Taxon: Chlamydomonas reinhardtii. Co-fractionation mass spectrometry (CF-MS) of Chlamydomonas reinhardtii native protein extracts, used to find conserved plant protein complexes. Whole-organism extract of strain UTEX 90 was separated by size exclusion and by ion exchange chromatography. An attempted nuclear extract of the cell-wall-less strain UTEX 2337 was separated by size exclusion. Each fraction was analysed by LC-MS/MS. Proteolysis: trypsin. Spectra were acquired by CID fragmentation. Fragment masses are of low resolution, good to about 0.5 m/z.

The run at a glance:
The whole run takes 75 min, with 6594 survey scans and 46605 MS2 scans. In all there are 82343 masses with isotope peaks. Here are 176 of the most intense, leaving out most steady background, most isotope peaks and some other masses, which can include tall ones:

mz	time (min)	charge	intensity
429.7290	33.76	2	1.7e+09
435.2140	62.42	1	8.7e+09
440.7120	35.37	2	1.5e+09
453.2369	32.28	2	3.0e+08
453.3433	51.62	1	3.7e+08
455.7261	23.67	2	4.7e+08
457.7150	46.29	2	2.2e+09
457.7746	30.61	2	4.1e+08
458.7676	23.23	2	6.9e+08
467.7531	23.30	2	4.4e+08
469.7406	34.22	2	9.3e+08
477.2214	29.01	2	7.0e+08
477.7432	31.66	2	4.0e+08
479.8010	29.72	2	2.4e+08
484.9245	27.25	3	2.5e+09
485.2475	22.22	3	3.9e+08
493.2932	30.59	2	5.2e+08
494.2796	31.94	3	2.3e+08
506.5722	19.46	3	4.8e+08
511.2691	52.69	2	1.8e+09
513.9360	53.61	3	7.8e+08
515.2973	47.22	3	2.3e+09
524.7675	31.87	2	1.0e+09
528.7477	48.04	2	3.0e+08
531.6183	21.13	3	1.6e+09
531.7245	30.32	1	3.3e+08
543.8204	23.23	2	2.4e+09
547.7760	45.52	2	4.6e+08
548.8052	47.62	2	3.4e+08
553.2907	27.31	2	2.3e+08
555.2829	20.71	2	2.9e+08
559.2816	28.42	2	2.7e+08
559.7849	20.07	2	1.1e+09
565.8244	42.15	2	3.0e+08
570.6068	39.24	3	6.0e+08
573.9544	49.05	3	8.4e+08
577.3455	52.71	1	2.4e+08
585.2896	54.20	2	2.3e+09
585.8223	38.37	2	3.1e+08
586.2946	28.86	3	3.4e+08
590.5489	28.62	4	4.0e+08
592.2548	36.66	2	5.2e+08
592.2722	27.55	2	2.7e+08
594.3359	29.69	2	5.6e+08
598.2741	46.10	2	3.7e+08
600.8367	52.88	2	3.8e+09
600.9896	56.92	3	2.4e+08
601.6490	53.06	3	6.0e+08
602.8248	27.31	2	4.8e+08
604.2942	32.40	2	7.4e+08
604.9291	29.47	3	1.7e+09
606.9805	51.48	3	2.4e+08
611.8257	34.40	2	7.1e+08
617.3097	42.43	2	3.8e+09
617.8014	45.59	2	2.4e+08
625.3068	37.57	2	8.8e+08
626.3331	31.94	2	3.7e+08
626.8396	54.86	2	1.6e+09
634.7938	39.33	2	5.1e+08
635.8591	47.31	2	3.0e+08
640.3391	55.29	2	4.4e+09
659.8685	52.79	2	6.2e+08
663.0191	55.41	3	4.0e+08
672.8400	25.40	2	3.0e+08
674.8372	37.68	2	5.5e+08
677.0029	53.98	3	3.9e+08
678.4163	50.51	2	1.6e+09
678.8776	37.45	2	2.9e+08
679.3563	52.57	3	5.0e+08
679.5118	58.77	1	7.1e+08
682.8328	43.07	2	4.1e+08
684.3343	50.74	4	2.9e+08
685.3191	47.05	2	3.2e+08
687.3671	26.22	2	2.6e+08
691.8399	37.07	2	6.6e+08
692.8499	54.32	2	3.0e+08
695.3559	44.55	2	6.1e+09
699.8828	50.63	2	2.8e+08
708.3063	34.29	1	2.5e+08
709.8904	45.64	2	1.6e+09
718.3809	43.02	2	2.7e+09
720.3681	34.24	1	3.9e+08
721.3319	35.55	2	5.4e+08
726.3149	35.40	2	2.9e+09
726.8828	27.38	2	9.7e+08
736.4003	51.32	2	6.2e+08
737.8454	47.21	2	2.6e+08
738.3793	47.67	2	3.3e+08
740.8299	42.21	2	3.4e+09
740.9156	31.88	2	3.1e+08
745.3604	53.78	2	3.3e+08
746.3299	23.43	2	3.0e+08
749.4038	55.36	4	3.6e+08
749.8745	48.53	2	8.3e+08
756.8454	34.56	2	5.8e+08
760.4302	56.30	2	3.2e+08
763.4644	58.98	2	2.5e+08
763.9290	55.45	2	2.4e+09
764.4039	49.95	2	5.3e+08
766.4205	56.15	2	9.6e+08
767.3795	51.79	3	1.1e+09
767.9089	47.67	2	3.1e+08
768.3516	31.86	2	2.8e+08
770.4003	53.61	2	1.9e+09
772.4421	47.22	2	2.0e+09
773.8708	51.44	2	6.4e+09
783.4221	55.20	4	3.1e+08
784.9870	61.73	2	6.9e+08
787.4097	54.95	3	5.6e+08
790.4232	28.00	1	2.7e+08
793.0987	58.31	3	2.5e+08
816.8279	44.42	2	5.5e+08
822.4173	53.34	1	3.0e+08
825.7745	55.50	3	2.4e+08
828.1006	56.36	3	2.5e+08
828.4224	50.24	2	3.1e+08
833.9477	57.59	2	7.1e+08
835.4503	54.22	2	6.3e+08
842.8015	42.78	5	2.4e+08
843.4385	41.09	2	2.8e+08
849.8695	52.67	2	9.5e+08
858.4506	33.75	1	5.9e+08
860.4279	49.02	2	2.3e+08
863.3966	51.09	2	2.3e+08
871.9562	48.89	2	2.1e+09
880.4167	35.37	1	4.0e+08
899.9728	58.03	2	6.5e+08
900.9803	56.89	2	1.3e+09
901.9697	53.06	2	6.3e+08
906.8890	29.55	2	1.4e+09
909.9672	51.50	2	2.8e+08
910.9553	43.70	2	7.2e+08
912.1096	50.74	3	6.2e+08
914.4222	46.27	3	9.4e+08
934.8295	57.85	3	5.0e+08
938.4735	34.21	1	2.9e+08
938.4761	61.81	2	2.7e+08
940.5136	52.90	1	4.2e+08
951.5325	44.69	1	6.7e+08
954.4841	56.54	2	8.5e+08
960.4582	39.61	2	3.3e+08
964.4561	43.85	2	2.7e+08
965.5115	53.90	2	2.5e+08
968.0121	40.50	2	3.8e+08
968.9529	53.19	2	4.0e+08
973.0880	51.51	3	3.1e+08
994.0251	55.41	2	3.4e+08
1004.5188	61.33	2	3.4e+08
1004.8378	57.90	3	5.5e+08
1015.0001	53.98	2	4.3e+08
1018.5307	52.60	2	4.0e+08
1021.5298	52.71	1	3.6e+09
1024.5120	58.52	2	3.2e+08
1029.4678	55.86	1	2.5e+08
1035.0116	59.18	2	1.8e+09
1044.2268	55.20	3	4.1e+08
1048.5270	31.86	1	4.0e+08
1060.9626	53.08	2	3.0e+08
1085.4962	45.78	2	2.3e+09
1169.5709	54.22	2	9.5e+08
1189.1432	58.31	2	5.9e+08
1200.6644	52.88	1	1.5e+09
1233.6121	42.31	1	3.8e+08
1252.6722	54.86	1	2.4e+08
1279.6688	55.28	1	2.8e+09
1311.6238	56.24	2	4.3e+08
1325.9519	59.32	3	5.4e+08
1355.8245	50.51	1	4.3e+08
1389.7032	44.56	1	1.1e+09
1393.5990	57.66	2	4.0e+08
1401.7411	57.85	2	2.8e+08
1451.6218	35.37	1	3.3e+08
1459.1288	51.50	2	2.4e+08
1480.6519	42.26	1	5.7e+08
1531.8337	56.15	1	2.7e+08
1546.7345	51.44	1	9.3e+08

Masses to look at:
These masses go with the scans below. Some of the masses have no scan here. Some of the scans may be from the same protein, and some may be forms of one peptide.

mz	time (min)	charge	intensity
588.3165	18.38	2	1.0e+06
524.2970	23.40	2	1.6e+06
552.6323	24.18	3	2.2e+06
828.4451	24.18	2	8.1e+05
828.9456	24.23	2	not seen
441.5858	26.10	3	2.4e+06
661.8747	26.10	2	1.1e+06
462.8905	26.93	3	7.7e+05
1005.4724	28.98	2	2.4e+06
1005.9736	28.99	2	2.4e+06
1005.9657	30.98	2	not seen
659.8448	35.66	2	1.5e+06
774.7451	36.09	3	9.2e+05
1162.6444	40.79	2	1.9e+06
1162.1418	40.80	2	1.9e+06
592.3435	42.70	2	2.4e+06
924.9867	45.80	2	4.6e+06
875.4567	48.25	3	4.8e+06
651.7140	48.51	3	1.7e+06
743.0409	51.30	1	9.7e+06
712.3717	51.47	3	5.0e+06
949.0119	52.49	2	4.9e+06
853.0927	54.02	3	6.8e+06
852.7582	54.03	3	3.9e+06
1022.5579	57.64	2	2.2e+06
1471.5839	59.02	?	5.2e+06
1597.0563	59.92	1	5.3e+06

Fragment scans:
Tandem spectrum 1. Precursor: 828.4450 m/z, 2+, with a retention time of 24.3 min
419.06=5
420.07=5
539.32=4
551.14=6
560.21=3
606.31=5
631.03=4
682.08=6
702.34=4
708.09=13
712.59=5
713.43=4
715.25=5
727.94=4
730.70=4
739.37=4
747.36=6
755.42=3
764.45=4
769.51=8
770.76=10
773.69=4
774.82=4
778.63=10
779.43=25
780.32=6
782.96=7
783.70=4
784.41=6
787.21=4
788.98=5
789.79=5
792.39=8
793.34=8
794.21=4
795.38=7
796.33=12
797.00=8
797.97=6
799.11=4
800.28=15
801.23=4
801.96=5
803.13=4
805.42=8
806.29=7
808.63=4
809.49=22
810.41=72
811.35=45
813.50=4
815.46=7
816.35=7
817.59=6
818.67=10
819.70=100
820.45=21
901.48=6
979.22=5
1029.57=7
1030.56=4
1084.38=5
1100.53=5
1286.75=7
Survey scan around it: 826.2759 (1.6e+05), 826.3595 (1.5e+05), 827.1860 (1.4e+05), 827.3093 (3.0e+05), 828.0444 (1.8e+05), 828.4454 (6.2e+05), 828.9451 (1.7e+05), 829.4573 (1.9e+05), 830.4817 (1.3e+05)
What it could be: {"QLKGEAGAAQAAAATAAR": "99%"}
Fragment assignments: b5-NH3 (539.32), y6 (560.21), y8 (702.34), y16++ (708.09), b8 (755.42), b9-NH3 (809.49), y9-NH3 (813.50), precursor-H2O++ (819.70), y10 (901.48), y12 (1029.57), y12 isotope (1030.56), y13 (1100.53), y15 (1286.75)

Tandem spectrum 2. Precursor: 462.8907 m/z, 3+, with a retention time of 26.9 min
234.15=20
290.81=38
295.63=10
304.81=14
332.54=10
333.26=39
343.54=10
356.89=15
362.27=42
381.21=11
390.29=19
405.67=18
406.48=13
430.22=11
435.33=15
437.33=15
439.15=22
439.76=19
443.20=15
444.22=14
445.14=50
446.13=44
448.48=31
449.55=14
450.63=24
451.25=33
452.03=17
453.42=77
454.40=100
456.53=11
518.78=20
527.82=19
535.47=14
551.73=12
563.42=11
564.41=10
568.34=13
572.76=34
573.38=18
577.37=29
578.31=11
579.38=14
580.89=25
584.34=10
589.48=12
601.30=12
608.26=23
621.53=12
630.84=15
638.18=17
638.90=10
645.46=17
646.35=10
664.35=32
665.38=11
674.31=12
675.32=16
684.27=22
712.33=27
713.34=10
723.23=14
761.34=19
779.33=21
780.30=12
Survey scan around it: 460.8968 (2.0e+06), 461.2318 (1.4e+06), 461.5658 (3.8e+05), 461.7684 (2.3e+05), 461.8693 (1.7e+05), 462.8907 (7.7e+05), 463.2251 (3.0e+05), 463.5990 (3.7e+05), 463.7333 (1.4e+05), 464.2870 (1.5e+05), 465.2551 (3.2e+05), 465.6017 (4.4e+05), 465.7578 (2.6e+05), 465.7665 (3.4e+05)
What it could be: {"GKGDSYDSLMVSK": "99%"}
Fragment assignments: y2 (234.15), b6++ (304.81), y3 (333.26), b7++ (362.27), y7++ (390.29), b8++ (405.67), b5 (445.14), b9-H2O++ (453.42), b10++ (527.82), y10++ (572.76), y5 (577.37), y5 isotope (578.31), y11++ (601.30), b6 (608.26), y6 (664.35), b7 (723.23), y7 (779.33), y7 isotope (780.30)

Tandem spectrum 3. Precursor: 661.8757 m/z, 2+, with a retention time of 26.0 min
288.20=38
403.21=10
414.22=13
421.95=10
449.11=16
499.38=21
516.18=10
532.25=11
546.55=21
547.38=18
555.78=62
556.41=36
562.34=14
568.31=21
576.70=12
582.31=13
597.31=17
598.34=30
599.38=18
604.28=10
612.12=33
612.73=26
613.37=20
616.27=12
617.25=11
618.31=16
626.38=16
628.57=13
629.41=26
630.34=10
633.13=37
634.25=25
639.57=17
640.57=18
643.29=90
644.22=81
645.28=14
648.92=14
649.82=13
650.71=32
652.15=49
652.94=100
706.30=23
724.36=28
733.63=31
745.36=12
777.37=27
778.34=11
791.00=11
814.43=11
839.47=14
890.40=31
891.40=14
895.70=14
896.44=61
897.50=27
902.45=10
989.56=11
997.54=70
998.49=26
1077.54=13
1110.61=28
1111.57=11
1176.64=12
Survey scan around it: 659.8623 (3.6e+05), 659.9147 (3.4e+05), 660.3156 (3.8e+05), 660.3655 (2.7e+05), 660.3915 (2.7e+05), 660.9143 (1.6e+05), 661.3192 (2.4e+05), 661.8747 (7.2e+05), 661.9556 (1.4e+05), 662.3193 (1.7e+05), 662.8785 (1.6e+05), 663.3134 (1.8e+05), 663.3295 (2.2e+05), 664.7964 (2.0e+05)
What it could be: {"VLLTGDGVNAHVK": "99%"}
Fragment assignments: y10++ (499.38), y11++ (555.78), y5 (568.31), precursor-H2O++ (652.94), y7 (724.36), y8 (839.47), y9 (896.44), y9 isotope (897.50), y10 (997.54), y10 isotope (998.49), b11 (1077.54), y11 (1110.61), y11 isotope (1111.57), b12 (1176.64)

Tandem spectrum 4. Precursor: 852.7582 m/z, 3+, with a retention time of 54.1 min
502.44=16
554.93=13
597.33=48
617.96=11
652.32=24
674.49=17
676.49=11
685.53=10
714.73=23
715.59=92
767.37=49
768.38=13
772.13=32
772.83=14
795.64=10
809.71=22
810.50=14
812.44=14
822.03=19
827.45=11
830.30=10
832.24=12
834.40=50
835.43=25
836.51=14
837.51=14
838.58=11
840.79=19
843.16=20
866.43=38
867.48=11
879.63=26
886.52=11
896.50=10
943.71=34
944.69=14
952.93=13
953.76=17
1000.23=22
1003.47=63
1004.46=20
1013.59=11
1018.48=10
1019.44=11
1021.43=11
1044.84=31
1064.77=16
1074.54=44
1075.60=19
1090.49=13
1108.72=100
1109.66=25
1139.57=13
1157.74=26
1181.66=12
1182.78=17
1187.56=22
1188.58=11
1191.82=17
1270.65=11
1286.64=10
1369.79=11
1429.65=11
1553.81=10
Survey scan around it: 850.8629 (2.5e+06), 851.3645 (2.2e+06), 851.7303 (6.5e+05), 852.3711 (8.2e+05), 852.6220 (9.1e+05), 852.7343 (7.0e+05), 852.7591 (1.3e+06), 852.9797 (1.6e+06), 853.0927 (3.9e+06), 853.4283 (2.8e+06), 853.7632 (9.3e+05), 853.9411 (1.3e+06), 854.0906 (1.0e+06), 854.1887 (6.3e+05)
What it could be: {"ELGEELKDVGSIVIAHVDC(+57.02)TTDR": "99%"}
Fragment assignments: y8++ (502.44), b17+++ (597.33), y5 (652.32), b13-H2O++ (676.49), b13++ (685.53), y6 (767.37), y6 isotope (768.38), y21+++ or y14++ (772.13), y15++ (822.03), y7 (866.43), y7 isotope (867.48), y16++ (879.63), a8 or b17-H2O++ (886.52), b8-H2O (896.50), y17++ (943.71), b18++ (952.93), y18++ (1000.23), y8 (1003.47), y8 isotope (1004.46), b9 (1013.59), y19++ (1064.77), y9 (1074.54), y9 isotope (1075.60), b11-H2O (1139.57), y21++ or b11 (1157.74), b22-H2O++ (1182.78), y10 (1187.56), y10 isotope (1188.58), b22++ (1191.82), b12 (1270.65), y11 (1286.64), b13 (1369.79), b15 (1553.81)

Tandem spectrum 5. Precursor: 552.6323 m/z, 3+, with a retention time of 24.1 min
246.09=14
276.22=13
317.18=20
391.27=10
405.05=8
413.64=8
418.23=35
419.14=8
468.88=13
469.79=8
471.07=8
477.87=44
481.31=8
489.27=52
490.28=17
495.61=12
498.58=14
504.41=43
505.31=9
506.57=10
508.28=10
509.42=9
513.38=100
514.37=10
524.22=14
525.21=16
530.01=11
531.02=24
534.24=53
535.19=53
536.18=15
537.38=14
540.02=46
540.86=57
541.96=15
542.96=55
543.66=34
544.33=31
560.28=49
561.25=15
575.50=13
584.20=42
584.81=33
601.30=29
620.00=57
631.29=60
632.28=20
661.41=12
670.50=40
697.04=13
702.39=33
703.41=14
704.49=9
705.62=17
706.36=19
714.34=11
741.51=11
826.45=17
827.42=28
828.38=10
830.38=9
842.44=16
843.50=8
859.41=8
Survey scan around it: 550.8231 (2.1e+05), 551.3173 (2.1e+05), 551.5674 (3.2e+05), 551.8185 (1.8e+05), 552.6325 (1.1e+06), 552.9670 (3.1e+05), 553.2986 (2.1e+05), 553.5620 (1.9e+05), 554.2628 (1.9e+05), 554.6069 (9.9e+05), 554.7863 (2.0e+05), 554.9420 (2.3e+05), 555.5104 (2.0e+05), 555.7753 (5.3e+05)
What it could be: {"QLKGEAGAAQAAAATAAR": "99%"}
Fragment assignments: y2 (246.09), y3 (317.18), b9++ (413.64), y4 (418.23), y4 isotope (419.14), b10-H2O++ (468.88), b10++ (477.87), y5 (489.27), y5 isotope (490.28), b11++ (513.38), y6 (560.28), y6 isotope (561.25), b13++ (584.20), b14++ (620.00), y7 (631.29), y7 isotope (632.28), b15++ (670.50), b16-H2O++ (697.04), y8 (702.39), y8 isotope (703.41), b16++ (706.36), b17++ (741.51), b9 (826.45), y9 (830.38)

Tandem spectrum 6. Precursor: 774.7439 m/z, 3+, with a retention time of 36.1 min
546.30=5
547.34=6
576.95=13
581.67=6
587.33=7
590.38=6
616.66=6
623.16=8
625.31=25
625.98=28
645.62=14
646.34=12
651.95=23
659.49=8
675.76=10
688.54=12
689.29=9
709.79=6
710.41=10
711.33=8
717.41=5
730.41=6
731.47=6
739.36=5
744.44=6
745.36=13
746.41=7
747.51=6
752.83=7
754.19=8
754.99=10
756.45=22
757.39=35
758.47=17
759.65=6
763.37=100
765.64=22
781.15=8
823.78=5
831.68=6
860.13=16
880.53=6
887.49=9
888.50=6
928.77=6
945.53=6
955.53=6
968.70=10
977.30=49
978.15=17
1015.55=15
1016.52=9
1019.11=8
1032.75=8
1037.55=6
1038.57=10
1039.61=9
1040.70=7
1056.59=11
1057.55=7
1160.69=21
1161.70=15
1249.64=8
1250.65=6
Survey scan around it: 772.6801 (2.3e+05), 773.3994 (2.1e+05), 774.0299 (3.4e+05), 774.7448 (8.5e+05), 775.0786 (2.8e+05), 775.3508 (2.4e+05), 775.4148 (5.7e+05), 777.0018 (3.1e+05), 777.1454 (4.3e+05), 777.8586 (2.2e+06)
What it could be: {"QLQPHGTPITPHQEVLELER": "99%"}
Fragment assignments: y4 (546.30), y9++ or b11-H2O++ (576.95), y10++ (625.31), y17+++ (651.95), y5 (659.49), y11++ (675.76), b7-H2O (744.44), b7-NH3 (745.36), b7-NH3 isotope (746.41), y13++ (781.15), y14++ (831.68), y15++ (860.13), y7 (887.49), y7 isotope (888.50), y16++ (928.77), b9-NH3 (955.53), y17++ (977.30), y8 (1015.55), y8 isotope (1016.52), y10 (1249.64), y10 isotope (1250.65)

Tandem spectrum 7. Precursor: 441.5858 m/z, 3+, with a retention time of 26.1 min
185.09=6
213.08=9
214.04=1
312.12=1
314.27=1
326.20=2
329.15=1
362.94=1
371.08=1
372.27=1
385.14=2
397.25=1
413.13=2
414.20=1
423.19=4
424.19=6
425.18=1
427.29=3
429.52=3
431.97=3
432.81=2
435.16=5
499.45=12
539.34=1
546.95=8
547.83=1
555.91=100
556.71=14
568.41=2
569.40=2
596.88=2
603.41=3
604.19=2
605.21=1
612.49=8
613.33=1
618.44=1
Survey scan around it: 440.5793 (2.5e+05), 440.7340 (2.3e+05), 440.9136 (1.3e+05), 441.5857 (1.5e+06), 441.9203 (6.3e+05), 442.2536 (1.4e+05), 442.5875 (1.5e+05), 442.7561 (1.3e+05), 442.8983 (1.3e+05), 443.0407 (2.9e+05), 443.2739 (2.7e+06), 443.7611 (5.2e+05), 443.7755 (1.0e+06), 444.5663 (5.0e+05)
Same neutral mass as scan 3, at another charge and at about the same time. The peaks in common include scan 3's y5, y10++ and y11++.
What it could be: {"VLLTGDGVNAHVK": "99%"}
Fragment assignments: a2 (185.09), b2 (213.08), b4 (427.29), b9++ (435.16), y10++ (499.45), y11-H2O++ (546.95), y11++ (555.91), y5 (568.41), y12-H2O++ (603.41), y12++ (612.49)

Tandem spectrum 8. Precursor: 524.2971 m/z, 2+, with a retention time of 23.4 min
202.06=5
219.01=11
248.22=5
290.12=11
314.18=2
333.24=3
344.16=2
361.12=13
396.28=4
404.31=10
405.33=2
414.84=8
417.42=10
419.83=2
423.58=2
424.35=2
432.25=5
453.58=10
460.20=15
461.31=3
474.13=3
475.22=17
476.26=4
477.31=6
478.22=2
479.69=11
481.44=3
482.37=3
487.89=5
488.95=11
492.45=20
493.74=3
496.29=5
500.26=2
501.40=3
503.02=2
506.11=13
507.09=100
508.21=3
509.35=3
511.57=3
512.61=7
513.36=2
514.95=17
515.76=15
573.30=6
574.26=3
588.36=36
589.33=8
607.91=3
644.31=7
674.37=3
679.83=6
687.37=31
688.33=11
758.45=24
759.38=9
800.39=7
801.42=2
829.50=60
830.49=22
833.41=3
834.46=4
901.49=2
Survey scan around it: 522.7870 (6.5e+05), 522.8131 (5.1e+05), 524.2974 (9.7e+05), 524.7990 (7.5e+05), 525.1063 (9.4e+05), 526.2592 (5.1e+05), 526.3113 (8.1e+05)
What it could be: {"AM(+15.99)AAVIAGVTK": "99%"}
Fragment assignments: b2 (219.01), y2 (248.22), b3 (290.12), b4 (361.12), y4 (404.31), y4 isotope (405.33), b5 (460.20), b5 isotope (461.31), y5 (475.22), y5 isotope (476.26), y10++ (488.95), b6 (573.30), b6 isotope (574.26), y6 (588.36), y6 isotope (589.33), b7 (644.31), y7 (687.37), y7 isotope (688.33), y8 (758.45), y8 isotope (759.38), b9 (800.39), b9 isotope (801.42), y9 (829.50), y9 isotope (830.49), b10 (901.49)

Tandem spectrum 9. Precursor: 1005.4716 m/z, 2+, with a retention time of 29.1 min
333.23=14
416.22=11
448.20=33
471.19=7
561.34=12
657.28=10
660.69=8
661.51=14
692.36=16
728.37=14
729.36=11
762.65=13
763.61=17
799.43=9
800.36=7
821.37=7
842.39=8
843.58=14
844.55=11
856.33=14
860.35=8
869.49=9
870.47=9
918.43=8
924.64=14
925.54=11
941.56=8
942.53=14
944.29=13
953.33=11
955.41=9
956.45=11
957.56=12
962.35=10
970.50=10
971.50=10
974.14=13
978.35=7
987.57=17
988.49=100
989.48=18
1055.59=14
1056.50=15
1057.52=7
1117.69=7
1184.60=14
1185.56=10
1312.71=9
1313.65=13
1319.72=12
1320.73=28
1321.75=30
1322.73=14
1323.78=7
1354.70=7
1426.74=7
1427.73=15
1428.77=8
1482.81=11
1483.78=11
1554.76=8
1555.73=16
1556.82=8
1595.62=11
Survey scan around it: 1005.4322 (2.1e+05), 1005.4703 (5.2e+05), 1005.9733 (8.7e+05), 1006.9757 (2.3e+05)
What it could be: {"GGGAAAAGANGAEGGAAAAADAAGPR": "90%"}
Fragment assignments: y5 (471.19), y7 (657.28), y8 (728.37), y9 (799.43), y11 (941.56), b13 (955.41), y13 (1055.59), y14 (1184.60), y14 isotope (1185.56), y16 (1312.71), y17 (1426.74), y19 (1554.76)

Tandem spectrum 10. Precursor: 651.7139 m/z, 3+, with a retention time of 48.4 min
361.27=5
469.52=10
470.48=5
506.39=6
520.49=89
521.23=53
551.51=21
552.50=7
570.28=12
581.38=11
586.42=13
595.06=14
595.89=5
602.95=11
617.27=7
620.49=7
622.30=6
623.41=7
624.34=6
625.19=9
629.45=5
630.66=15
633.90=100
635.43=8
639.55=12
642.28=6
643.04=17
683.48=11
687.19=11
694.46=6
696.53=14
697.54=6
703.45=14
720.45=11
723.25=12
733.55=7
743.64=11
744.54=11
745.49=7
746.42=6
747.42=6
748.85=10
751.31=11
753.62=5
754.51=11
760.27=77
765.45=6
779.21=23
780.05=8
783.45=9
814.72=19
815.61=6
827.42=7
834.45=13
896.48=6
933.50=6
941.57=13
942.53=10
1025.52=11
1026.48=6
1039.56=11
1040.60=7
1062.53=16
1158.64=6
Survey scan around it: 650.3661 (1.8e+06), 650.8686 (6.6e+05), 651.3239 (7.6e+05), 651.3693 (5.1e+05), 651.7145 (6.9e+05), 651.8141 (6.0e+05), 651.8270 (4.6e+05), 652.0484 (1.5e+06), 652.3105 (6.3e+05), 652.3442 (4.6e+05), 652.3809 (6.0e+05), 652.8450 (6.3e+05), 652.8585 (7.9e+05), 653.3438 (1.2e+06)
What it could be: {"DPLAALLAGHAAGVGAVPKPK": "99%"}
Fragment assignments: y4 (469.52), b12++ (551.51), b6 (581.38), y13++ (595.06), b14++ (629.45), y14++ (630.66), y6 (639.55), y15++ (687.19), b7 (694.46), y7 (696.53), y7 isotope (697.54), y16++ (743.64), b8 (765.45), y17++ (779.21), y18++ (814.72), y9-H2O (834.45), b10-H2O (941.57), b10-H2O isotope (942.53), b13 (1158.64)

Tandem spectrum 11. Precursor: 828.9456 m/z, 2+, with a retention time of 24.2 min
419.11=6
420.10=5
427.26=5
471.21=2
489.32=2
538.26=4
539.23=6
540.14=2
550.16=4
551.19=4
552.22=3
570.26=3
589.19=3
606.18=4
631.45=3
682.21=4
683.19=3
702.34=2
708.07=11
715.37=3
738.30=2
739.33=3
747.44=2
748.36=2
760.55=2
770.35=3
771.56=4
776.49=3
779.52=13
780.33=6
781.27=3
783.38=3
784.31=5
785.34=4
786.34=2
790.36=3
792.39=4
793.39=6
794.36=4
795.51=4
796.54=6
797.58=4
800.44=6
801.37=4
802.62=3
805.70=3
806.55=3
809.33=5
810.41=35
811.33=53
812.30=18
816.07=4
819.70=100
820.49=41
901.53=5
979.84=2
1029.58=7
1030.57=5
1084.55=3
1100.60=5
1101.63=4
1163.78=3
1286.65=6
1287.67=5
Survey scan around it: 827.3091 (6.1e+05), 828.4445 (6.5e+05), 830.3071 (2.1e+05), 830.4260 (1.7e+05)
What it could be: {"QLKGEAGAAQAAAATAAR via the M+1 peak": "99%"}
Fragment assignments: b4 (427.26), y5 (489.32), b5-H2O (538.26), b5-NH3 (539.23), b5-NH3 isotope (540.14), y7 (631.45), y8 (702.34), y16++ (708.07), b8-NH3 (738.30), precursor-H2O++ (819.70), y10 (901.53), y12 (1029.58), y12 isotope (1030.57), y13 (1100.60), y13 isotope (1101.63), y15 (1286.65), y15 isotope (1287.67)

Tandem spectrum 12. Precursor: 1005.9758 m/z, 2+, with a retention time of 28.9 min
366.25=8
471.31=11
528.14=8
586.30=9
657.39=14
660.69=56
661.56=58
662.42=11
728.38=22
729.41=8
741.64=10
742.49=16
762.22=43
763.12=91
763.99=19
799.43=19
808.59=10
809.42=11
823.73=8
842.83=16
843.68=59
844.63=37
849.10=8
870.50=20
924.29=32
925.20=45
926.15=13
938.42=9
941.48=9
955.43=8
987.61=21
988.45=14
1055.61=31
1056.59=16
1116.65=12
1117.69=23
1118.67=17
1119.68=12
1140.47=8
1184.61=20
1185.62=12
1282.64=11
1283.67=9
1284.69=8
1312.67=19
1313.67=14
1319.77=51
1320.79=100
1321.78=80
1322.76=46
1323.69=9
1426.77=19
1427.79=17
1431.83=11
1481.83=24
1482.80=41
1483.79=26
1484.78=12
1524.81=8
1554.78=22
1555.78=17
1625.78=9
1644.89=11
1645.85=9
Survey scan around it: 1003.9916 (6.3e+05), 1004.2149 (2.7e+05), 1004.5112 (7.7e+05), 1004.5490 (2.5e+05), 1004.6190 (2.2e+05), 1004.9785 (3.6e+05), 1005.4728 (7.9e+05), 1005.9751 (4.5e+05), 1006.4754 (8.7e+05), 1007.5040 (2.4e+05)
What it could be: {"GGGAAAAGANGAEGGAAAAADAAGPR via the M+1 peak": "99%"}
Fragment assignments: y5 (471.31), y6 (586.30), y7 (657.39), y8 (728.38), y8 isotope (729.41), y9 (799.43), b12-NH3 (809.42), y21++ (849.10), y10 (870.50), b13-NH3 (938.42), y11 (941.48), b13 (955.43), y13 (1055.61), y13 isotope (1056.59), b16 (1140.47), y14 (1184.61), y14 isotope (1185.62), b18 (1282.64), b18 isotope (1283.67), y16 (1312.67), y16 isotope (1313.67), y17 (1426.77), y17 isotope (1427.79), y19 (1554.78), y19 isotope (1555.78), y20 (1625.78)

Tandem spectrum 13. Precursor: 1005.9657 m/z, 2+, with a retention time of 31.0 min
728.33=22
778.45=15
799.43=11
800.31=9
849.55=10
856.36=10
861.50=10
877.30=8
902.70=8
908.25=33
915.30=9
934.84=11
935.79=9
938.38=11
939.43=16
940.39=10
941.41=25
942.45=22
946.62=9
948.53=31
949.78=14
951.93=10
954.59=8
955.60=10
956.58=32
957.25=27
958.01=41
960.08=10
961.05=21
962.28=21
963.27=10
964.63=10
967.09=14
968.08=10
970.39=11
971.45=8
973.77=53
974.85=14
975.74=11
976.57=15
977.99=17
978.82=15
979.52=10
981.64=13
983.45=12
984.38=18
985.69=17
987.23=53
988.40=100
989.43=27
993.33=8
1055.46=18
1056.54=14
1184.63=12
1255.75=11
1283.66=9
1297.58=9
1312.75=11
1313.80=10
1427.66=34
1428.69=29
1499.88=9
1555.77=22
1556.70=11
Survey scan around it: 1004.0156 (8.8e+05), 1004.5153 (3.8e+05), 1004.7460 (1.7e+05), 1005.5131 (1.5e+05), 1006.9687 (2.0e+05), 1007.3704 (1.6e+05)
Relative to scan 9, the neutral mass is about 0.99 Da heavier. Shared peaks include scan 9's y8, y9, y11, y13, y14 and y16.
What it could be: {"GGGAAAAGAN(+0.98)GAEGGAAAAADAAGPR": "90%"}
Fragment assignments: y8 (728.33), y19++ (778.45), y9 (799.43), y21++ (849.55), b13-H2O (938.38), b13-NH3 (939.43), b13-NH3 isotope (940.39), y11 (941.41), b13 (956.58), y13 (1055.46), y13 isotope (1056.54), y14 (1184.63), y15 (1255.75), b18 (1283.66), y16 (1312.75), y16 isotope (1313.80), y17 (1427.66), y17 isotope (1428.69), y19 (1555.77), y19 isotope (1556.70)

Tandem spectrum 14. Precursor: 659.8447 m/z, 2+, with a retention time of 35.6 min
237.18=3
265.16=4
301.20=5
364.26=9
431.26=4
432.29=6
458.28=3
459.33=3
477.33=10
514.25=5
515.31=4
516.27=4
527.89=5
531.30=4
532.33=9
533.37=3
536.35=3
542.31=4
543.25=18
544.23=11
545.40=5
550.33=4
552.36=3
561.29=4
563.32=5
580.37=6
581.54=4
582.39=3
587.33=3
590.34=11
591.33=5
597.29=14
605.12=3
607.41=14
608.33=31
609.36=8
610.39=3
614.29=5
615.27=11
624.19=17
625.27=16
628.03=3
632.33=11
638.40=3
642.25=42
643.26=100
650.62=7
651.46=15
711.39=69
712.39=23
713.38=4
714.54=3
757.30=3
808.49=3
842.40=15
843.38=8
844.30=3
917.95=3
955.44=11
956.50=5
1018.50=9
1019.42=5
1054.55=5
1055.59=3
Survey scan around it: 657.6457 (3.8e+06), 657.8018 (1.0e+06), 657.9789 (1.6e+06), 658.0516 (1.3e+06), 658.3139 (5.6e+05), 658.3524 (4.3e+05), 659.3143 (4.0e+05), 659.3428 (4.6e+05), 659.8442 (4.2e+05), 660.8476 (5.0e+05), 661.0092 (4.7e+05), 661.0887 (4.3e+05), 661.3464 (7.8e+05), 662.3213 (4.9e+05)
What it could be: {"TYVLMPGQQPGK": "99%"}
Fragment assignments: a2 (237.18), b2 (265.16), y3 (301.20), b3 (364.26), b4-H2O (459.33), b4 (477.33), y10++ (527.89), a5 (580.37), b5-H2O (590.34), y6-NH3 (597.29), b5 (608.33), y6 (614.29), y7 (711.39), y7 isotope (712.39), y8 (842.40), y8 isotope (843.38), y9 (955.44), y9 isotope (956.50), b9 (1018.50), b9 isotope (1019.42), y10 (1054.55), y10 isotope (1055.59)

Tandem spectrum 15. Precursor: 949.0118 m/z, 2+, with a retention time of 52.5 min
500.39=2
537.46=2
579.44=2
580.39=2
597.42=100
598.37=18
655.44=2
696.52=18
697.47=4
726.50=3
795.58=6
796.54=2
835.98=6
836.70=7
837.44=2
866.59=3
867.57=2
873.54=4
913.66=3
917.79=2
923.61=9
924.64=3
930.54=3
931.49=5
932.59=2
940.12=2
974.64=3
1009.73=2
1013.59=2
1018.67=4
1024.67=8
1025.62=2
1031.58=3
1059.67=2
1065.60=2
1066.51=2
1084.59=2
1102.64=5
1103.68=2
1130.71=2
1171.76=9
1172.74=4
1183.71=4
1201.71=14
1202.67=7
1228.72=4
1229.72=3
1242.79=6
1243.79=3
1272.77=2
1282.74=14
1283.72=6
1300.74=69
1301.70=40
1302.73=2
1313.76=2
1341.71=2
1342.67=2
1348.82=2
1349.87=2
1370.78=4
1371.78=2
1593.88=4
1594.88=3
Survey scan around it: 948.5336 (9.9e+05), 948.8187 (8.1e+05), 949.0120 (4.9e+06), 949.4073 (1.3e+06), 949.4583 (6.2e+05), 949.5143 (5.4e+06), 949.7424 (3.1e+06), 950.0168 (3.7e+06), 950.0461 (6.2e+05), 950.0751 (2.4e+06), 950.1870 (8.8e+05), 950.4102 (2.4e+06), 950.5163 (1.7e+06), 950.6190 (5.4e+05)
What it could be: {"AVADGLGAAFTGAVVPPVER": "99%"}
Fragment assignments: y4 (500.39), y5 (597.42), y5 isotope (598.37), b8 (655.44), y6 (696.52), y6 isotope (697.47), b9 (726.50), y7 (795.58), y7 isotope (796.54), y8 (866.59), y8 isotope (867.57), b10 (873.54), y19++ (913.66), y9 (923.61), y9 isotope (924.64), precursor-H2O++ (940.12), b11 (974.64), b12-H2O (1013.59), y10 (1024.67), y10 isotope (1025.62), b12 (1031.58), b13-H2O (1084.59), b13 (1102.64), b13 isotope (1103.68), y11 (1171.76), y11 isotope (1172.74), b14-H2O (1183.71), b14 (1201.71), b14 isotope (1202.67), y12 (1242.79), y12 isotope (1243.79), b15-H2O (1282.74), b15-H2O isotope (1283.72), b15 (1300.74), b15 isotope (1301.70), y14 (1370.78), y14 isotope (1371.78), b18 (1593.88), b18 isotope (1594.88)

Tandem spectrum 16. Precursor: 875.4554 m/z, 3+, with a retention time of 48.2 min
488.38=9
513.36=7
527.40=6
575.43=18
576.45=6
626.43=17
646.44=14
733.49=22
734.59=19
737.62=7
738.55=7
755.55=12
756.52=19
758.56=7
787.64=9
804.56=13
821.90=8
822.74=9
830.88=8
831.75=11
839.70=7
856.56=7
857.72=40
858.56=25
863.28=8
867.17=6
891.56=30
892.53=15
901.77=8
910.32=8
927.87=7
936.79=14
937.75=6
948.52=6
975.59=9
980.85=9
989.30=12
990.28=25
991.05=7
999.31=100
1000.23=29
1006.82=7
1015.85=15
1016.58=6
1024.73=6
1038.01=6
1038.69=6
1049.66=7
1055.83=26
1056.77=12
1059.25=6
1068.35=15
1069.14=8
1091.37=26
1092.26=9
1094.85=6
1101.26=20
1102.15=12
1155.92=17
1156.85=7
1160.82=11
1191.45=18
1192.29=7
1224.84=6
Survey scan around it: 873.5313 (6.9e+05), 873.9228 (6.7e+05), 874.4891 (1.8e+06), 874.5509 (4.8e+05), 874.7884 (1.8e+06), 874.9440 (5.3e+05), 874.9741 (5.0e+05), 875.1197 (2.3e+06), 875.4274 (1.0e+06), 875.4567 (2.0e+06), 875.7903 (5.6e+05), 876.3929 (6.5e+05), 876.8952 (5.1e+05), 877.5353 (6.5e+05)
What it could be: {"AAVAEALPAALSTHAAQSASASASALER via the M+2 peak": "98%"}
Fragment assignments: y4 (488.38), b6 (513.36), y5 (575.43), y5 isotope (576.45), b7 (626.43), y6 (646.44), y7 (733.49), b17++ (787.64), y8 (804.56), b18++ (830.88), b19-H2O++ (857.72), y9 (891.56), y9 isotope (892.53), b21-H2O++ (936.79), b22++ (989.30), y21-H2O++ (990.28), y21++ (999.31), b23-H2O++ (1015.85), b23++ (1024.73), y11 (1049.66), y22++ (1055.83), b24++ (1068.35), y23++ (1091.37), y24++ (1155.92), y25++ (1191.45), b27++ (1224.84)

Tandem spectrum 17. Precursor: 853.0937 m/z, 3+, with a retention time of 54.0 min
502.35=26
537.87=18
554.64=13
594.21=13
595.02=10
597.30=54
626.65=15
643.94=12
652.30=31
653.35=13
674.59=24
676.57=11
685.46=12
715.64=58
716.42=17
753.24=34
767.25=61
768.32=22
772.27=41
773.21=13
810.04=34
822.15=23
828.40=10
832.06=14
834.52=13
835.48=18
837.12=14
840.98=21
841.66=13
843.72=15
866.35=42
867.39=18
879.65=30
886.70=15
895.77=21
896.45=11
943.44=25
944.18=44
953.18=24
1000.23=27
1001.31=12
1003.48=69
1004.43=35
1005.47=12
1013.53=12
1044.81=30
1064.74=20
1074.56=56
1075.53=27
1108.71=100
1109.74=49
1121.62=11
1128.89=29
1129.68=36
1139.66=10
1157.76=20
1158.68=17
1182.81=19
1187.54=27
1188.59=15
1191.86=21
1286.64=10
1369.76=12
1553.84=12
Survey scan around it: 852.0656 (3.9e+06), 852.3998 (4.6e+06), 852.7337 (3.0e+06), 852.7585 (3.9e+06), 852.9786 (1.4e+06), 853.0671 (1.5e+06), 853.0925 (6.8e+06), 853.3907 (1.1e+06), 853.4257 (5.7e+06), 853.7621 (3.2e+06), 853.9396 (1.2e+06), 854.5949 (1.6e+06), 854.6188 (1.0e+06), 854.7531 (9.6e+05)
What it could be: {"ELGEELKDVGSIVIAHVDC(+57.02)TTDR via the M+1 peak": "99%"}
Fragment assignments: y8++ (502.35), y9++ (537.87), b17+++ (597.30), y11++ (643.94), y5 (652.30), b13-H2O++ (676.57), b13++ (685.46), y20+++ (753.24), y6 (767.25), y6 isotope (768.32), y14++ or y21+++ (772.27), y22+++ (810.04), y15++ (822.15), b16-H2O++ (837.12), y7 (866.35), y7 isotope (867.39), y16++ (879.65), b17-H2O++ (886.70), b17++ (895.77), b8-H2O (896.45), y17++ (943.44), b18++ (953.18), y18++ (1000.23), y8 (1003.48), y8 isotope (1004.43), b9 (1013.53), y19++ (1064.74), y9 (1074.56), y9 isotope (1075.53), y21++ (1157.76), b22-H2O++ (1182.81), y10 (1187.54), y10 isotope (1188.59), b22++ (1191.86), y11 (1286.64), b13 (1369.76), b15 (1553.84)

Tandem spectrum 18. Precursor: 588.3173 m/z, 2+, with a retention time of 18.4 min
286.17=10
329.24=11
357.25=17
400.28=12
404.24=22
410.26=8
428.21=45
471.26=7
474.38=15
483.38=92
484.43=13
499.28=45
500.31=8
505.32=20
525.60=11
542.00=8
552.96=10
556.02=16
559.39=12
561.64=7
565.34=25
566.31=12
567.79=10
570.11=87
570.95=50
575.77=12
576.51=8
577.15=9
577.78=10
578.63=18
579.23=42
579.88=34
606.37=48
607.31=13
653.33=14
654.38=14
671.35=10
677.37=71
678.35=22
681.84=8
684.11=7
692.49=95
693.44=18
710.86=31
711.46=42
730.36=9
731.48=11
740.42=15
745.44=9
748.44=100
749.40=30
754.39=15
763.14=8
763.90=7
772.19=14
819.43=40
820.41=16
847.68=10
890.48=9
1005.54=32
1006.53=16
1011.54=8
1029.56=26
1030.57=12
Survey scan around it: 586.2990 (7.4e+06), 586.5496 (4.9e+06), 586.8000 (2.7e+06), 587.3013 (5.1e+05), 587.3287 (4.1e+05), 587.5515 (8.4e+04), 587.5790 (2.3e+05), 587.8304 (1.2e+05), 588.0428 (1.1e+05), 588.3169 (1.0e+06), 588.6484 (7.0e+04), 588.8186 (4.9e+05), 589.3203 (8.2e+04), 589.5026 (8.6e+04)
What it could be: {"VADAAAATTSAVK": "99%"}
Fragment assignments: b3 (286.17), a4 (329.24), b4 (357.25), a5 (400.28), y4 (404.24), b5 (428.21), a6 (471.26), b6 (499.28), b6 isotope (500.31), y5 (505.32), precursor-H2O++ (579.23), y6 (606.37), y6 isotope (607.31), b8-H2O (653.33), b8 (671.35), y7 (677.37), y7 isotope (678.35), y8 (748.44), y8 isotope (749.40), b9-H2O (754.39), y9 (819.43), y9 isotope (820.41), y10 (890.48), y11 (1005.54), y11 isotope (1006.53), b12-H2O (1011.54), b12 (1029.56), b12 isotope (1030.57)

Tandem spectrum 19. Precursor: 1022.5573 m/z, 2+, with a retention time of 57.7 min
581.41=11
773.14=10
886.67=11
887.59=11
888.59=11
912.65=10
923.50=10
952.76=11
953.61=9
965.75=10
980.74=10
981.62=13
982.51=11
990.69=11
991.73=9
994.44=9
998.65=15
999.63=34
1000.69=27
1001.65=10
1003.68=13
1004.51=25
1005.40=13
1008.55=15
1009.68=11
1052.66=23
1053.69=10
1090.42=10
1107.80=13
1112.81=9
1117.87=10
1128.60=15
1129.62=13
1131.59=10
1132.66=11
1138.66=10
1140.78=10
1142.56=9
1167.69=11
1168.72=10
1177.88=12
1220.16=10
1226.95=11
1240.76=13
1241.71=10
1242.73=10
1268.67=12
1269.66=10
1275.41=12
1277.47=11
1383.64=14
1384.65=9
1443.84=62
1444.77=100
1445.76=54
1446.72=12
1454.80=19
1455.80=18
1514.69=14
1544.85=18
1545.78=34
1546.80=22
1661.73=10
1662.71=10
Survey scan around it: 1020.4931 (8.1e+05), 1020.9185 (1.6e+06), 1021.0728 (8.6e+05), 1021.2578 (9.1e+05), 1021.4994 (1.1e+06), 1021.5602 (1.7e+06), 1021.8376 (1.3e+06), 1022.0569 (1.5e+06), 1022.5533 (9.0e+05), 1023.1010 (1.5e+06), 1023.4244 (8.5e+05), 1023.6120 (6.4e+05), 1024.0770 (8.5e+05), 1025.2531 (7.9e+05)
What it could be: {"ASLLLTPSQLMQSAAAAAAAR via the M+2 peak": "35%", "ASLLLTPSQ(+0.98)LMQSAAAAAAAR via the M+1 peak": "10%", "SDFLQALESLLERPGGRR": "5%"}
Fragment assignments (top candidate): b6-H2O (581.41), y16++ (773.14), y12 (1131.59), b11-NH3 (1138.66), y15 (1443.84), y16 (1544.85)

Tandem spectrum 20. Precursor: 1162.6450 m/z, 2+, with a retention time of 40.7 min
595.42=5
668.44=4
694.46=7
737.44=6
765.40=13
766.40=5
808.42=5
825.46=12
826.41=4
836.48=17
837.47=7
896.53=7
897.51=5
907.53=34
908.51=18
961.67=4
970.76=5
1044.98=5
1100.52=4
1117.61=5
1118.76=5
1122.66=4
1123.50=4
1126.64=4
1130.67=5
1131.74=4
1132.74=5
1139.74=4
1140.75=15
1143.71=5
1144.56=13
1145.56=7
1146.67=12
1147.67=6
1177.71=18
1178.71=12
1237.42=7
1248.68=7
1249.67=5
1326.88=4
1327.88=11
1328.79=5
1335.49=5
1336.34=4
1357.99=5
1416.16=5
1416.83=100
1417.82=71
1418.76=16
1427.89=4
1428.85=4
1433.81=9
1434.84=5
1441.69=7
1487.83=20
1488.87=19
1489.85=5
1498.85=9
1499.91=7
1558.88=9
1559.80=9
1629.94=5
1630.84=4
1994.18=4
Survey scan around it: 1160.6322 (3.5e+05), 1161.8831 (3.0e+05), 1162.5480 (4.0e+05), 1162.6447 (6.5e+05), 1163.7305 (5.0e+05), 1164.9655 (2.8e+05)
What it could be: {"AVAAAPAAAAAAPAAPALAPAPSAAPSK via the M+1 peak": "90%"}
Fragment assignments: a8 (595.42), b9 (694.46), a10 (737.44), b10 (765.40), b10 isotope (766.40), y9 (825.46), y9 isotope (826.41), b11 (836.48), b11 isotope (837.47), y10 (896.53), y10 isotope (897.51), b12 (907.53), b12 isotope (908.51), y23++ (970.76), y27++ (1126.64), b15 (1146.67), b15 isotope (1147.67), y13 (1177.71), y13 isotope (1178.71), y14 (1248.68), y14 isotope (1249.67), y16 (1416.83), y16 isotope (1417.82), b18 (1427.89), b18 isotope (1428.85), y17 (1487.83), y17 isotope (1488.87), b19 (1498.85), b19 isotope (1499.91), y18 (1558.88), y18 isotope (1559.80), y19 (1629.94), y19 isotope (1630.84), y24-NH3 (1994.18)

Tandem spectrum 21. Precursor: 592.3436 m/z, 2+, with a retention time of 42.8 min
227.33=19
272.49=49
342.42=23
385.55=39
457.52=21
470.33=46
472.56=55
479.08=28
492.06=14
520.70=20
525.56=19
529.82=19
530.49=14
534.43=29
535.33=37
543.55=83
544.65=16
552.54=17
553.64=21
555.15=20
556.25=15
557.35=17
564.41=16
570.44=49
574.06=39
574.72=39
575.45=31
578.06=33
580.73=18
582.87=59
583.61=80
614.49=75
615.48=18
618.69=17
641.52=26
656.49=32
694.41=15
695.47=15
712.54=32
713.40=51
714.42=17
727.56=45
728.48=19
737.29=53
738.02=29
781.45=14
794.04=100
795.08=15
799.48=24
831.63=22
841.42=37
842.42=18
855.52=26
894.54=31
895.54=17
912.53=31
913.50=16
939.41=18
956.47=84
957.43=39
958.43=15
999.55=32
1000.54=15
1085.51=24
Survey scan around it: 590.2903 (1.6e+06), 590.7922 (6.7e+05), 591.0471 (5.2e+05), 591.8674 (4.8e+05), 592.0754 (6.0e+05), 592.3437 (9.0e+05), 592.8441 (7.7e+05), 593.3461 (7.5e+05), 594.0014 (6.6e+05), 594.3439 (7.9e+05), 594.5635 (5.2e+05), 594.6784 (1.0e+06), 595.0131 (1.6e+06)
What it could be: {"ALGSQLAASLPR": "99%"}
Fragment assignments: y2 (272.49), y3 (385.55), b5 (457.52), y4 (472.56), y5 (543.55), y5 isotope (544.65), b6-H2O (552.54), b6 (570.44), precursor-H2O++ (583.61), y6 (614.49), y6 isotope (615.48), b7 (641.52), b8-H2O (694.41), b8 (712.54), y7 (727.56), y7 isotope (728.48), b9-H2O (781.45), b9 (799.48), y8 (855.52), b10 (912.53), b10 isotope (913.50), y10 (999.55), y10 isotope (1000.54)

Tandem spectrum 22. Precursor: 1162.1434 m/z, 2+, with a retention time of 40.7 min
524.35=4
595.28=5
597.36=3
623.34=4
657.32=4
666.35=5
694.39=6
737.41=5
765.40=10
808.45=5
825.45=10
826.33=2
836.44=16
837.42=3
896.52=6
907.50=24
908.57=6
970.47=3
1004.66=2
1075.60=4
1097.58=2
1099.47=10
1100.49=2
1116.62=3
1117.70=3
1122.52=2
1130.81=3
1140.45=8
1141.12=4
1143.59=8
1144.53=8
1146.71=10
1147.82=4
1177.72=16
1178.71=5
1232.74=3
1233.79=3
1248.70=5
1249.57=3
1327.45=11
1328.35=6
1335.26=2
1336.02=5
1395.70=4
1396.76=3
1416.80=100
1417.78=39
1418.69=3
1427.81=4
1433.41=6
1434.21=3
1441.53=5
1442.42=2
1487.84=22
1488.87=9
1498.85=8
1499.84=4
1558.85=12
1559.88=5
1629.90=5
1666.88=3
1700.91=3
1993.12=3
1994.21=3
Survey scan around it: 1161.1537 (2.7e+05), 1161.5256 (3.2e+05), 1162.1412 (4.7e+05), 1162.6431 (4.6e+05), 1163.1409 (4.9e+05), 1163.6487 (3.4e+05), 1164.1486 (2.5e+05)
What it could be: {"AVAAAPAAAAAAPAAPALAPAPSAAPSK": "90%"}
Fragment assignments: a7 (524.35), a8 (595.28), b8 (623.34), y7 (657.32), a9 (666.35), b9 (694.39), a10 (737.41), b10 (765.40), y9 (825.45), y9 isotope (826.33), b11 (836.44), b11 isotope (837.42), y10 (896.52), b12 (907.50), b12 isotope (908.57), y23++ (970.47), b13 (1004.66), b14 (1075.60), b15 (1146.71), b15 isotope (1147.82), y13 (1177.72), y13 isotope (1178.71), y14 (1248.70), y14 isotope (1249.57), y16 (1416.80), y16 isotope (1417.78), b18 (1427.81), y17 (1487.84), y17 isotope (1488.87), b19 (1498.85), b19 isotope (1499.84), y18 (1558.85), y18 isotope (1559.88), y19 (1629.90), b21 (1666.88), y20 (1700.91)

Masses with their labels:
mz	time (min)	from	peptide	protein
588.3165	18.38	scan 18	VADAAAATTSAVK	Enhancer of mRNA-decapping protein 4 C-terminal domain-containing protein (A0A2K3D603)
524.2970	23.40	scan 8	AM(+15.99)AAVIAGVTK	Enhancer of mRNA-decapping protein 4 C-terminal domain-containing protein (A0A2K3D603)
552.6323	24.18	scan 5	QLKGEAGAAQAAAATAAR	Enhancer of mRNA-decapping protein 4 C-terminal domain-containing protein (A0A2K3D603)
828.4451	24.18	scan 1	QLKGEAGAAQAAAATAAR	Enhancer of mRNA-decapping protein 4 C-terminal domain-containing protein (A0A2K3D603)
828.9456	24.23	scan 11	QLKGEAGAAQAAAATAAR via the M+1 peak	Enhancer of mRNA-decapping protein 4 C-terminal domain-containing protein (A0A2K3D603)
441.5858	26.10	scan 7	VLLTGDGVNAHVK	Enhancer of mRNA-decapping protein 4 C-terminal domain-containing protein (A0A2K3D603)
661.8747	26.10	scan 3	VLLTGDGVNAHVK	Enhancer of mRNA-decapping protein 4 C-terminal domain-containing protein (A0A2K3D603)
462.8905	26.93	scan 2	GKGDSYDSLMVSK	Enhancer of mRNA-decapping protein 4 C-terminal domain-containing protein (A0A2K3D603)
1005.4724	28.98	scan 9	GGGAAAAGANGAEGGAAAAADAAGPR	Enhancer of mRNA-decapping protein 4 C-terminal domain-containing protein (A0A2K3D603)
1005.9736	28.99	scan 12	GGGAAAAGANGAEGGAAAAADAAGPR via the M+1 peak	Enhancer of mRNA-decapping protein 4 C-terminal domain-containing protein (A0A2K3D603)
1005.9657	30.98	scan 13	GGGAAAAGAN(+0.98)GAEGGAAAAADAAGPR	Enhancer of mRNA-decapping protein 4 C-terminal domain-containing protein (A0A2K3D603)
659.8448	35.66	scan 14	TYVLMPGQQPGK	Enhancer of mRNA-decapping protein 4 C-terminal domain-containing protein (A0A2K3D603)
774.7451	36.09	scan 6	QLQPHGTPITPHQEVLELER	Enhancer of mRNA-decapping protein 4 C-terminal domain-containing protein (A0A2K3D603)
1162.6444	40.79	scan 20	AVAAAPAAAAAAPAAPALAPAPSAAPSK via the M+1 peak	Enhancer of mRNA-decapping protein 4 C-terminal domain-containing protein (A0A2K3D603)
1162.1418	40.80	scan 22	AVAAAPAAAAAAPAAPALAPAPSAAPSK	Enhancer of mRNA-decapping protein 4 C-terminal domain-containing protein (A0A2K3D603)
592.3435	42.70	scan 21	ALGSQLAASLPR	Enhancer of mRNA-decapping protein 4 C-terminal domain-containing protein (A0A2K3D603)
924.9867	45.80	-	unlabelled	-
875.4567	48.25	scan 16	AAVAEALPAALSTHAAQSASASASALER via the M+2 peak	Enhancer of mRNA-decapping protein 4 C-terminal domain-containing protein (A0A2K3D603)
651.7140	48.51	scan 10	DPLAALLAGHAAGVGAVPKPK	Enhancer of mRNA-decapping protein 4 C-terminal domain-containing protein (A0A2K3D603)
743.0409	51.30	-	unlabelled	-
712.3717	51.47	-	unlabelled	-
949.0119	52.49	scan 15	AVADGLGAAFTGAVVPPVER	Enhancer of mRNA-decapping protein 4 C-terminal domain-containing protein (A0A2K3D603)
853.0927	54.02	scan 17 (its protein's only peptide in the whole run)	ELGEELKDVGSIVIAHVDC(+57.02)TTDR via the M+1 peak	Uncharacterized protein (A8JBH7) (rests on one peptide)
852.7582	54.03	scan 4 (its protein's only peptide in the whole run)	ELGEELKDVGSIVIAHVDC(+57.02)TTDR	Uncharacterized protein (A8JBH7) (rests on one peptide)
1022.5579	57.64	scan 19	ASLLLTPSQLMQSAAAAAAAR via the M+2 peak (only a guess)	Enhancer of mRNA-decapping protein 4 C-terminal domain-containing protein (A0A2K3D603), if the peptide is right
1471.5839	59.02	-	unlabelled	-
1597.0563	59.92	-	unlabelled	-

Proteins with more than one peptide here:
- Scans 1, 2, 3, 5, 6, 7, 8, 9, 10, 11, 12, 13, 14, 15, 16, 18, 20, 21 and 22: 13 peptides of Enhancer of mRNA-decapping protein 4 C-terminal domain-containing protein (CHLRE_12g553100v5, A0A2K3D603). These scans cover residues 87-119, 377-415, 611-631, 899-910, 1049-1059, 1065-1077, 1086-1145, 1192-1209 and 1224-1251 of its 1503 residues. Scan 19 may belong here too.